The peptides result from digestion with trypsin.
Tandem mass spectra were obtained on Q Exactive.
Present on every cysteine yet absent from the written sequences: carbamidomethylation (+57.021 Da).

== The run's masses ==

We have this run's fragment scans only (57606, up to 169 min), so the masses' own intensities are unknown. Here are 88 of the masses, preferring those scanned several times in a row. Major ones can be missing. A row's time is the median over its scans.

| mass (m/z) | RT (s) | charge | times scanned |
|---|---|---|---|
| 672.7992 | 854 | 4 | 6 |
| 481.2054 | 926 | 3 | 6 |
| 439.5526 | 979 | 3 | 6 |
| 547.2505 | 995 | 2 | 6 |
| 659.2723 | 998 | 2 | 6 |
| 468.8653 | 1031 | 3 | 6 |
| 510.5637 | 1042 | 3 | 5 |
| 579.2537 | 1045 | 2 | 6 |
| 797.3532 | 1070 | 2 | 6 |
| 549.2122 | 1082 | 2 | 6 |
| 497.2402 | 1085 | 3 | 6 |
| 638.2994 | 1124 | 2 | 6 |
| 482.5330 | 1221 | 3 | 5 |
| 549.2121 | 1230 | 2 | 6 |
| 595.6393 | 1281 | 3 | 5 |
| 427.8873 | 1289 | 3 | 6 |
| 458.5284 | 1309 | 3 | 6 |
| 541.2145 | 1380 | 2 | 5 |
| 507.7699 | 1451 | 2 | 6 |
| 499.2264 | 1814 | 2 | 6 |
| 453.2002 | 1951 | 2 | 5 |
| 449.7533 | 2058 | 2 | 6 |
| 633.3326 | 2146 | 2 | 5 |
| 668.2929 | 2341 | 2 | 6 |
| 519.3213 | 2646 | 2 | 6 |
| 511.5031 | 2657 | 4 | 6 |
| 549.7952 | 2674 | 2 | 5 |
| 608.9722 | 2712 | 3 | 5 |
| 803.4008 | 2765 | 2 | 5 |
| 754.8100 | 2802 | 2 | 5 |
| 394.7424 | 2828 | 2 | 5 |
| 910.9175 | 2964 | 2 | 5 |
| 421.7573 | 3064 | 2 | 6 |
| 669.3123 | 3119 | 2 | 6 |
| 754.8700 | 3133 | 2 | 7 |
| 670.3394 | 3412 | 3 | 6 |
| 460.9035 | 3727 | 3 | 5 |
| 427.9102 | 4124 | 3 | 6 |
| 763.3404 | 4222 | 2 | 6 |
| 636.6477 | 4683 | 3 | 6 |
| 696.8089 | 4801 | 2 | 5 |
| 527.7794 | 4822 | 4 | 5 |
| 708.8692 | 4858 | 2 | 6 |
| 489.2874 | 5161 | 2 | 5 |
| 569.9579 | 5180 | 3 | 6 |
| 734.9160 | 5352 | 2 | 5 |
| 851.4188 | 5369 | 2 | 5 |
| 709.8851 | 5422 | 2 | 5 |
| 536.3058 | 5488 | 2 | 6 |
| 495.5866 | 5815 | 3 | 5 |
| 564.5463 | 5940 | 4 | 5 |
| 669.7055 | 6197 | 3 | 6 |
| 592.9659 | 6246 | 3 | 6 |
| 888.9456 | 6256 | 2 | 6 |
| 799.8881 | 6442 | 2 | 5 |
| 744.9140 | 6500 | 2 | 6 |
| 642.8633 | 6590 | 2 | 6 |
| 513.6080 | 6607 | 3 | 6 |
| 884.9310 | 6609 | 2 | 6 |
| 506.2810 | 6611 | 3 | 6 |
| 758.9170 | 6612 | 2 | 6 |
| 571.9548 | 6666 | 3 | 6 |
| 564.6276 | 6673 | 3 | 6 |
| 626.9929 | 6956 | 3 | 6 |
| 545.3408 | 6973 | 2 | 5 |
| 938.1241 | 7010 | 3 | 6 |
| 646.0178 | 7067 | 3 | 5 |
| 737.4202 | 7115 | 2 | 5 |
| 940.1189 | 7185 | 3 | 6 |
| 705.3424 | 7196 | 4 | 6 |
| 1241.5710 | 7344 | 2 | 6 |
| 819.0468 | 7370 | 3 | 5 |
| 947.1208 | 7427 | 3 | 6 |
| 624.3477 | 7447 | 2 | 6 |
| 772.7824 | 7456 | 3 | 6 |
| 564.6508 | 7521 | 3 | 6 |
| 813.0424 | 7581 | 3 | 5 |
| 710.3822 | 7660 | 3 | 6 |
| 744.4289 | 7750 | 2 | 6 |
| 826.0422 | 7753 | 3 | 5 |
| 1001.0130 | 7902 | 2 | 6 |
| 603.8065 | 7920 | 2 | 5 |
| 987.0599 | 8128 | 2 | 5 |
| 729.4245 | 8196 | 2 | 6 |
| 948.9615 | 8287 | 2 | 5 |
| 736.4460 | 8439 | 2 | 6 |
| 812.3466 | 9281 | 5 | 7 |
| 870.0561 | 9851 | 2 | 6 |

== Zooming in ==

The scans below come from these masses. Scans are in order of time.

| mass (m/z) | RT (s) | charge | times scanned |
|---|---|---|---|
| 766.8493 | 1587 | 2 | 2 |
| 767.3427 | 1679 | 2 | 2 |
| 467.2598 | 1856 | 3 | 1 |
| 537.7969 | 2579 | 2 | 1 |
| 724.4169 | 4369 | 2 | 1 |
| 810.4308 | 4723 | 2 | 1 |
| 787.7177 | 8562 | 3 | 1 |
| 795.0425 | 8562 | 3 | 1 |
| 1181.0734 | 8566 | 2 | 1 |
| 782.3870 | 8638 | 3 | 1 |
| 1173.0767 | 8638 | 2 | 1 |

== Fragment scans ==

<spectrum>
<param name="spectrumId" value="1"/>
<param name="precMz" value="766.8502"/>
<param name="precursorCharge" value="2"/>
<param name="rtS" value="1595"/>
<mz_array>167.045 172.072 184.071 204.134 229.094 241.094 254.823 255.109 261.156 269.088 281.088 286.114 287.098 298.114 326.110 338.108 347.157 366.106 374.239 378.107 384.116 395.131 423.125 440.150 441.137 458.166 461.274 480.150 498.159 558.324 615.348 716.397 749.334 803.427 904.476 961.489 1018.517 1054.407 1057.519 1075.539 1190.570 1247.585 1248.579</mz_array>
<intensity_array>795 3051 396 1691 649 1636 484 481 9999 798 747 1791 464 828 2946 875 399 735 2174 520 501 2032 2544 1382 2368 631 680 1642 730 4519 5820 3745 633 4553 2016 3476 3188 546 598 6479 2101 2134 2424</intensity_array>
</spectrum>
Putative IDs:
1. GGGNGDGGGTSTGPSLGGK (confidence 99%)
Peak annotations:
204.134,y_2
261.156,y_3
374.239,y_4
461.274,y_5
558.324,y_6
615.348,y_7
716.397,y_8
803.427,y_9
904.476,y_10
961.489,y_11
1018.517,y_12
1075.539,y_13
1190.570,y_14
1247.585,y_15
172.072,b_3
286.114,b_4
458.166,b_6
1057.519,y_13-H2O
269.088,b_4-NH3
326.110,b_5-NH3
440.150,b_6-H2O
441.137,b_6-NH3
498.159,b_7-NH3
229.094,int(GGN)
287.098,int(NGD)
347.157,int(GTST)
1248.579,y_15 13C

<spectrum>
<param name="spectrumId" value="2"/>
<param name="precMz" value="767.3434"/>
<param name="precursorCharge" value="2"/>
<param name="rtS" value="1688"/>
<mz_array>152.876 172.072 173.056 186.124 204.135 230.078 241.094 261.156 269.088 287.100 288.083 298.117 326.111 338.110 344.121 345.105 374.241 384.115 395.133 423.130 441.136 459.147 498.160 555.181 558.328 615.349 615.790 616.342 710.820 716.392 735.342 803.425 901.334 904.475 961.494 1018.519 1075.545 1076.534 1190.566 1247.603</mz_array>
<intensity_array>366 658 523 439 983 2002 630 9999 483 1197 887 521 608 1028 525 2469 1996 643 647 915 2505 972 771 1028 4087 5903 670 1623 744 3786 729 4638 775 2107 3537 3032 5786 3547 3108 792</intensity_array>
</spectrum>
Compared with scan 1, this peptide measures about 0.99 Da heavier. Recurring here: scan 1's y_8, y_9, y_10, y_11, y_12, y_13, y_14 and y_15. Moved by the same mass: scan 1's b_4 to 287.100, b_6 to 459.147.
Putative IDs:
1. GGGN[Deamidated]GDGGGTSTGPSLGGK (confidence 95%)
Peak annotations:
204.135,y_2
261.156,y_3
374.241,y_4
558.328,y_6
615.349,y_7
716.392,y_8
803.425,y_9
904.475,y_10
961.494,y_11
1018.519,y_12
1075.545,y_13
1190.566,y_14
1247.603,y_15
172.072,b_3
287.100,b_4
344.121,b_5
459.147,b_6
186.124,y_2-H2O
615.790,y_15-NH3++
269.088,b_4-H2O
326.111,b_5-H2O
441.136,b_6-H2O
498.160,b_7-H2O
555.181,b_8-H2O
901.334,b_12-H2O
173.056,int(GN[Deamidated])
230.078,int(GGN[Deamidated])
288.083,int(N[Deamidated]GD)
345.105,int(GN[Deamidated]GD)

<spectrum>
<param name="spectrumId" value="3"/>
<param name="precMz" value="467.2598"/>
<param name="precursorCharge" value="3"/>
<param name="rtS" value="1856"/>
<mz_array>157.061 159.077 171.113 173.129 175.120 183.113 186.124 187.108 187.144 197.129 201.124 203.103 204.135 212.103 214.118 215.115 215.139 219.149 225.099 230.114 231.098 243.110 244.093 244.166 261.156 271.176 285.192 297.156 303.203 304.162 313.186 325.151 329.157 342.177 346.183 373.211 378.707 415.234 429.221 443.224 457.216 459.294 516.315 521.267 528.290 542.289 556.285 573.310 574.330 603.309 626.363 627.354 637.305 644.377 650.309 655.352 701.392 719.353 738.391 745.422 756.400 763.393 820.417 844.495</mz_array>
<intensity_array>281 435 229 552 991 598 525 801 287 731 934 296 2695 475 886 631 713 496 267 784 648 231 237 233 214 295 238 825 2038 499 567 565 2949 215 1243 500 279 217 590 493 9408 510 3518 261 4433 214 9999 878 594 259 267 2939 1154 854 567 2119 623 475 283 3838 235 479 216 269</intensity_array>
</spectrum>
Putative IDs:
1. RGDQVVTQGGVVGK (confidence 99%)
Peak annotations:
204.135,y_2
303.203,y_3
459.294,y_5
516.315,y_6
644.377,y_7
745.422,y_8
373.211,y_8++
844.495,y_9
329.157,b_3
457.216,b_4
556.285,b_5
655.352,b_6
756.400,b_7
378.707,b_7++
186.124,y_2-H2O
187.108,y_2-NH3
285.192,y_3-H2O
627.354,y_7-NH3
738.391,b_7-H2O
429.221,a_4
528.290,a_5
173.129,int(VT-CO)
183.113,int(VT-H2O)
201.124,int(VT)
212.103,int(TQ-H2O)
214.118,int(GGV)
230.114,int(TQ)
243.110,int(QGG)
244.093,int(DQ)
313.186,int(GGVV)
342.177,int(QGGV)

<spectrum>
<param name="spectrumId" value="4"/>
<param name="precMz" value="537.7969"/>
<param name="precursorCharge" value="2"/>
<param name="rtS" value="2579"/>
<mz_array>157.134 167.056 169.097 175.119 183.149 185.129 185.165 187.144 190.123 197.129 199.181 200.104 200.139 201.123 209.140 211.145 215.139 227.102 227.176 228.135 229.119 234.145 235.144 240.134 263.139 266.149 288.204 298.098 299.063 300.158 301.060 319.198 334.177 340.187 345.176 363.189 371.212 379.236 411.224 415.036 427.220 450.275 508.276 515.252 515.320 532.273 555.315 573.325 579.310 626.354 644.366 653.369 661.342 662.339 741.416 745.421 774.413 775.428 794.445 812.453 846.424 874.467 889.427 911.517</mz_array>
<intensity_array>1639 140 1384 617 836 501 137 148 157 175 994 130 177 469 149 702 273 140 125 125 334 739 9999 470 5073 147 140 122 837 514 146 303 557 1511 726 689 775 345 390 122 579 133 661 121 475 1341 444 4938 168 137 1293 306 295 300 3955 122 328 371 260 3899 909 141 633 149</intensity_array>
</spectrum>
Putative IDs:
1. YVAPAPIESK (confidence 99%)
Peak annotations:
234.145,y_2
363.189,y_3
573.325,y_5
644.366,y_6
741.416,y_7
371.212,y_7++
812.453,y_8
911.517,y_9
263.139,b_2
334.177,b_3
345.176,y_3-H2O
555.315,y_5-H2O
626.354,y_6-H2O
794.445,y_8-H2O
235.144,a_2
169.097,int(AP)
183.149,int(PI-CO)
211.145,int(PI)
240.134,int(APA)
266.149,int(PAP)
340.187,int(PIE)
379.236,int(PAPI)
411.224,int(APIE)
427.220,int(PIES)
508.276,int(PAPIE)

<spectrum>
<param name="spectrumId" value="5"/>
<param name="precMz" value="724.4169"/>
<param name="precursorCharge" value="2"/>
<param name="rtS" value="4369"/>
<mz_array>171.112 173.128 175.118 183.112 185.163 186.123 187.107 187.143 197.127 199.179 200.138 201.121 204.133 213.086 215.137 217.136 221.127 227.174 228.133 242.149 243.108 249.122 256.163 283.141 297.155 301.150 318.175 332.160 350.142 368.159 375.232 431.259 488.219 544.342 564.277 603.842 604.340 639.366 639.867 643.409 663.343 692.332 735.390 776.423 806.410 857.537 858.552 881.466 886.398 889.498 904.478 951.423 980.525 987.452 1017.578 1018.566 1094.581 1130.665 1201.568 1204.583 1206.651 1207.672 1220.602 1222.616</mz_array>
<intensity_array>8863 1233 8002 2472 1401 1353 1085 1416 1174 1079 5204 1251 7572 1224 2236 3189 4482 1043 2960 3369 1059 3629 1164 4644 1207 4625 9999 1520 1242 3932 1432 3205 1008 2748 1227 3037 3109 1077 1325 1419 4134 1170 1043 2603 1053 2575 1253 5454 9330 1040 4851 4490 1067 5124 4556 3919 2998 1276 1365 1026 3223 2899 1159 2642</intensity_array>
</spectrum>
Putative IDs:
1. GLAPDHTLVLINGK (confidence 99%)
Peak annotations:
204.133,y_2
318.175,y_3
431.259,y_4
544.342,y_5
643.409,y_6
857.537,y_8
603.842,y_11++
639.366,y_12++
171.112,b_2
242.149,b_3
692.332,b_7
904.478,b_9
186.123,y_2-H2O
187.107,y_2-NH3
301.150,y_3-NH3
350.142,int(PDH)
564.277,int(PDHTL)
663.343,int(PDHTLV)
604.340,y_11++ 13C
639.867,y_12++ 13C

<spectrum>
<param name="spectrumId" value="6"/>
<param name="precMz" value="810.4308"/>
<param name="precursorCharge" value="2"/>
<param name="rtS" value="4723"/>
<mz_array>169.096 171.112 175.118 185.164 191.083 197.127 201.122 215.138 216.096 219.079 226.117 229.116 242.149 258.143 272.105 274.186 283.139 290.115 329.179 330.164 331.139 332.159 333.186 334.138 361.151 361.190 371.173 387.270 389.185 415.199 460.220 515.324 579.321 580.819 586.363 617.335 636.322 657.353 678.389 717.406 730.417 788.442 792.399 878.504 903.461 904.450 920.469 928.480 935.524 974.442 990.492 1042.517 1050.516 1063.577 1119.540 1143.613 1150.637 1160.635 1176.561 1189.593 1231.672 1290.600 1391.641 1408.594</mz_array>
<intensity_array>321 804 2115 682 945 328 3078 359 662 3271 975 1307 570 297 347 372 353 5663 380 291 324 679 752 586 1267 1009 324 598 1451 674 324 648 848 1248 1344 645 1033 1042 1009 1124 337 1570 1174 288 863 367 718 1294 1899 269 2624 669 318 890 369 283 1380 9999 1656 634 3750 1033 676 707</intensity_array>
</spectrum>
Putative IDs:
1. SMAVAPQGTVVFVGTR (confidence 99%)
Peak annotations:
175.118,y_1
333.186,y_3
579.321,y_5
678.389,y_6
878.504,y_8
935.524,y_9
1063.577,y_10
1160.635,y_11
580.819,y_11++
1231.672,y_12
219.079,b_2
290.115,b_3
389.185,b_4
460.220,b_5
1143.613,y_11-NH3
272.105,b_3-H2O
371.173,b_4-H2O
191.083,a_2
361.190,a_4
169.096,int(AP)
171.112,int(AV)
201.122,int(TV)
226.117,int(PQ)
242.149,int(AVA)
258.143,int(GTV)
283.139,int(PQG)

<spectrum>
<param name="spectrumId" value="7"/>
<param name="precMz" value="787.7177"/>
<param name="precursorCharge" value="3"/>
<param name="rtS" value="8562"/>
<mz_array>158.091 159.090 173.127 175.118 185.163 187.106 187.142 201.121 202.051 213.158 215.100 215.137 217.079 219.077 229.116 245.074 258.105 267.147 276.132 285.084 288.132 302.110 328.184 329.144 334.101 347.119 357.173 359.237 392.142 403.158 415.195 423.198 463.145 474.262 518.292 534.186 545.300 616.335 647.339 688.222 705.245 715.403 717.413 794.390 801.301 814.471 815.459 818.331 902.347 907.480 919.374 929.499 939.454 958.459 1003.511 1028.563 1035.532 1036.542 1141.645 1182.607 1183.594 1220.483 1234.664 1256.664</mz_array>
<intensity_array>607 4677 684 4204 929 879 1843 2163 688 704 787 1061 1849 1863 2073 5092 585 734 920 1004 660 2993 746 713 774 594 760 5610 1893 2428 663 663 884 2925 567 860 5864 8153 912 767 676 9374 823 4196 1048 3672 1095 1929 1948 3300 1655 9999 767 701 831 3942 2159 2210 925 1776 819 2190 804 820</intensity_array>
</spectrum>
Putative IDs:
1. AM[Oxidation]DEAGNLTWDLVDVVAADAIR (confidence 99%)
Peak annotations:
175.118,y_1
359.237,y_3
474.262,y_4
545.300,y_5
616.335,y_6
715.403,y_7
814.471,y_8
929.499,y_9
1028.563,y_10
1141.645,y_11
1256.664,y_12
219.077,b_2
334.101,b_3
463.145,b_4
534.186,b_5
705.245,b_7
818.331,b_8
919.374,b_9
1220.483,b_11
158.091,y_1-NH3
688.222,b_7-NH3
801.301,b_8-NH3
902.347,b_9-NH3
185.163,int(LV-CO)
187.106,int(VD-CO)
187.142,int(LT-CO)
201.121,int(DL-CO)
213.158,int(LV)
215.100,int(VD)
215.137,int(LT)
217.079,int(DE-CO)
229.116,int(DL)
245.074,int(DE)
258.105,int(EAG)
288.132,int(TW)
302.110,int(WD)
328.184,int(DLV)
329.144,int(AADA)
357.173,int(VAAD)
403.158,int(TWD)
415.195,int(WDL)
159.090,imm W

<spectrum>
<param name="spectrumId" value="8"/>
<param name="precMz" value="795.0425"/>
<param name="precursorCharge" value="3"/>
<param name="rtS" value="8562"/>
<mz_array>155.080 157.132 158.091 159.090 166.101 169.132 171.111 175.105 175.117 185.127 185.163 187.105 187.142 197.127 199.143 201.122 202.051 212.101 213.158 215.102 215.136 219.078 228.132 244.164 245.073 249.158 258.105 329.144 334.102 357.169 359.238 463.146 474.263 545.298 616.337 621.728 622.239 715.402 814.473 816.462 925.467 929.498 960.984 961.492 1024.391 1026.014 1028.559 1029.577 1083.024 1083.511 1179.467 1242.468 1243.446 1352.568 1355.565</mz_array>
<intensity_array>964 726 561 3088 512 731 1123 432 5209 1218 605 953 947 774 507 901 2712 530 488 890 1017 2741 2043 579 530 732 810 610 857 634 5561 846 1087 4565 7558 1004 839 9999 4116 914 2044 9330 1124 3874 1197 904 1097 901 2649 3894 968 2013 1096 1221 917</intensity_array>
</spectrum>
Compared with scan 7, the neutral mass is about 21.97 Da heavier. The peaks in common include that scan's y_3, y_4, y_5, y_6, y_7, y_8, y_9 and y_10. Shifted by that mass: that scan's b_11 to 1242.468.
Putative IDs:
1. AM[Oxidation]DEAGNLTWDLVDVVAADAIR, carrying a sodium ion in place of a proton (+21.982 Da) at an undetermined site (confidence 90%)
Peak annotations:
175.117,y_1
359.238,y_3
474.263,y_4
545.298,y_5
616.337,y_6
715.402,y_7
814.473,y_8
929.498,y_9
1028.559,y_10
925.467,y_17++
960.984,y_18++
1083.024,y_20++
219.078,b_2
334.102,b_3
463.146,b_4
1242.468,b_11
158.091,y_1-NH3
155.080,b_2-CH4SO
157.132,int(AI-CO)
171.111,int(VA)
185.127,int(AI)
185.163,int(LV-CO)
187.105,int(VD-CO)
187.142,int(LT-CO)
197.127,int(LT-H2O)
199.143,int(VV)
213.158,int(LV)
215.102,int(VD)
215.136,int(LT)
228.132,int(NL)
245.073,int(DE)
258.105,int(EAG)
329.144,int(AADA)
159.090,imm W

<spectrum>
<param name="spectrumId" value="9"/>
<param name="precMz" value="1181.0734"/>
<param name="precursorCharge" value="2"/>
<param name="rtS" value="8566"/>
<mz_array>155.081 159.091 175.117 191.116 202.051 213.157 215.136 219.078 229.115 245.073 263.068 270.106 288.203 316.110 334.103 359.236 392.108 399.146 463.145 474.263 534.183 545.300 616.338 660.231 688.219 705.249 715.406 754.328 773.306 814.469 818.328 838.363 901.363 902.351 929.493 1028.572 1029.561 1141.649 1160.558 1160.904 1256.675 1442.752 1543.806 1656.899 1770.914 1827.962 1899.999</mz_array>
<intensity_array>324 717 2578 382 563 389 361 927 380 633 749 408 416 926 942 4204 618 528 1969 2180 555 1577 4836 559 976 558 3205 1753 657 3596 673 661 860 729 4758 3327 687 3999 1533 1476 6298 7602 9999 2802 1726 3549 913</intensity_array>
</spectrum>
The same neutral mass as scan 7, at another charge and at about the same time. Recurring here: scan 7's y_5, y_6, y_7, y_8, y_9, y_10, y_11 and y_12.
Putative IDs:
1. AM[Oxidation]DEAGNLTWDLVDVVAADAIR (confidence 99%)
Peak annotations:
175.117,y_1
288.203,y_2
359.236,y_3
474.263,y_4
545.300,y_5
616.338,y_6
715.406,y_7
814.469,y_8
929.493,y_9
1028.572,y_10
1141.649,y_11
1256.675,y_12
1442.752,y_13
1543.806,y_14
1656.899,y_15
1770.914,y_16
1827.962,y_17
219.078,b_2
334.103,b_3
463.145,b_4
534.183,b_5
705.249,b_7
818.328,b_8
155.081,b_2-CH4SO
270.106,b_3-CH4SO
399.146,b_4-CH4SO
688.219,b_7-NH3
754.328,b_8-CH4SO
901.363,b_9-H2O
902.351,b_9-NH3
213.157,int(LV)
215.136,int(LT)
229.115,int(DL)
245.073,int(DE)
263.068,int(M[Oxidation]D)
316.110,int(DEA)
392.108,int(M[Oxidation]DE)
159.091,imm W

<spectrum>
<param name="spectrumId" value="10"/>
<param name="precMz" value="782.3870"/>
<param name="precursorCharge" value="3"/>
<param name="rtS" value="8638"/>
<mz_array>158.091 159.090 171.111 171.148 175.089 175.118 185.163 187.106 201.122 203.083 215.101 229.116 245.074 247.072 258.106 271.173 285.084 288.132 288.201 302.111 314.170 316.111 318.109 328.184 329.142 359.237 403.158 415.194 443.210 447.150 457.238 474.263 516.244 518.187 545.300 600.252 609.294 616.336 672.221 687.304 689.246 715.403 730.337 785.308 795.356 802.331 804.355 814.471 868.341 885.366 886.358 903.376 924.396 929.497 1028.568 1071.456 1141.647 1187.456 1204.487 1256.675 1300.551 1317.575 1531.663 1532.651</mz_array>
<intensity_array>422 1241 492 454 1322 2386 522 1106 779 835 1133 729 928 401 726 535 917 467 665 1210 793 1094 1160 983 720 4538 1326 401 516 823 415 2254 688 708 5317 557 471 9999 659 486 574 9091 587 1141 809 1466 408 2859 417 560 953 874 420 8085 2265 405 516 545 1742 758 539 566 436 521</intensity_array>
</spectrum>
Relative to scan 7, the neutral mass is about 15.99 Da lighter. The peaks in common include scan 7's y_5, y_6, y_7, y_8, y_9, y_10, y_11 and y_12. Moved by the same mass: scan 7's b_2 to 203.083, b_3 to 318.109, b_4 to 447.150, b_5 to 518.187, b_7 to 689.246.
Putative IDs:
1. AMDEAGNLTWDLVDVVAADAIR (confidence 99%)
Peak annotations:
175.118,y_1
288.201,y_2
359.237,y_3
474.263,y_4
545.300,y_5
616.336,y_6
715.403,y_7
814.471,y_8
929.497,y_9
1028.568,y_10
1141.647,y_11
1256.675,y_12
203.083,b_2
318.109,b_3
447.150,b_4
518.187,b_5
689.246,b_7
802.331,b_8
903.376,b_9
1204.487,b_11
1317.575,b_12
1531.663,b_14
158.091,y_1-NH3
271.173,y_2-NH3
457.238,y_4-NH3
672.221,b_7-NH3
785.308,b_8-NH3
885.366,b_9-H2O
886.358,b_9-NH3
1071.456,b_10-H2O
1187.456,b_11-NH3
1300.551,b_12-NH3
175.089,a_2
171.111,int(VA)
187.106,int(VD-CO)
201.122,int(DL-CO)
215.101,int(VD)
229.116,int(DL)
245.074,int(DE)
247.072,int(MD)
258.106,int(EAG)
288.132,int(TW)
302.111,int(WD)
314.170,int(VDV)
316.111,int(DEA)
328.184,int(DLV)
329.142,int(AADA)
403.158,int(TWD)
415.194,int(WDL)
443.210,int(DLVD)
516.244,int(LTWD)
159.090,imm W

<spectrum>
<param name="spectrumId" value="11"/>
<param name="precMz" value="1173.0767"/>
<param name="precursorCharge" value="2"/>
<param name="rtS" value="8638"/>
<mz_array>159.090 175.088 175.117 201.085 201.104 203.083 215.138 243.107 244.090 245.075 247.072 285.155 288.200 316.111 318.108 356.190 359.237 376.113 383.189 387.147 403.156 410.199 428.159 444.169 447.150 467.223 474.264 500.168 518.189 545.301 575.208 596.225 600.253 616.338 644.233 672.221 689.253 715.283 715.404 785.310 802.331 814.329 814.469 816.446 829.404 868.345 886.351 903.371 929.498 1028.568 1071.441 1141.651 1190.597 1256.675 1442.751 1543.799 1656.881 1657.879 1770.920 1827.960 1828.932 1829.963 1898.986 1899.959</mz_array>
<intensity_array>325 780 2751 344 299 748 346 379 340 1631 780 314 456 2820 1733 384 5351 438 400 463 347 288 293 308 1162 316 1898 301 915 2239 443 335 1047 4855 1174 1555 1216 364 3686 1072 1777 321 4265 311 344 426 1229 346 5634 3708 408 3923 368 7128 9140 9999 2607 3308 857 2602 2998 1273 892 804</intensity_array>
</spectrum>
The same neutral mass as scan 10, at another charge and at about the same time. The peaks in common include scan 10's y_5, y_6, y_7, y_8, y_9, y_10, y_11 and y_12.
Putative IDs:
1. AMDEAGNLTWDLVDVVAADAIR (confidence 99%)
Peak annotations:
175.117,y_1
288.200,y_2
359.237,y_3
474.264,y_4
545.301,y_5
616.338,y_6
715.404,y_7
814.469,y_8
929.498,y_9
1028.568,y_10
1141.651,y_11
1256.675,y_12
1442.751,y_13
1543.799,y_14
1656.881,y_15
1770.920,y_16
1827.960,y_17
1898.986,y_18
203.083,b_2
318.108,b_3
447.150,b_4
518.189,b_5
575.208,b_6
689.253,b_7
802.331,b_8
903.371,b_9
672.221,b_7-NH3
785.310,b_8-NH3
886.351,b_9-NH3
1071.441,b_10-H2O
175.088,a_2
201.085,int(EA)
215.138,int(LT)
243.107,int(AGN)
245.075,int(DE)
247.072,int(MD)
285.155,int(GNL)
316.111,int(DEA)
356.190,int(AGNL)
376.113,int(MDE)
403.156,int(TWD)
159.090,imm W
1657.879,y_15 13C

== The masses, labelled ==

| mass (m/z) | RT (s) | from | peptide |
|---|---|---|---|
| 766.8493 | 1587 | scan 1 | GGGNGDGGGTSTGPSLGGK |
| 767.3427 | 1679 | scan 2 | GGGN[Deamidated]GDGGGTSTGPSLGGK |
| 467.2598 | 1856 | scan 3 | RGDQVVTQGGVVGK |
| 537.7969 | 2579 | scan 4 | YVAPAPIESK |
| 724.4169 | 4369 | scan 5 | GLAPDHTLVLINGK |
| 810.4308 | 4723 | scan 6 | SMAVAPQGTVVFVGTR |
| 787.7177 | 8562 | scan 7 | AM[Oxidation]DEAGNLTWDLVDVVAADAIR |
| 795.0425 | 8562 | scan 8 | AM[Oxidation]DEAGNLTWDLVDVVAADAIR plus a sodium ion in place of a proton (+21.982 Da), site not determined |
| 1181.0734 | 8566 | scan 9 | AM[Oxidation]DEAGNLTWDLVDVVAADAIR |
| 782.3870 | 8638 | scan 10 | AMDEAGNLTWDLVDVVAADAIR |
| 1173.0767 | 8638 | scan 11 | AMDEAGNLTWDLVDVVAADAIR |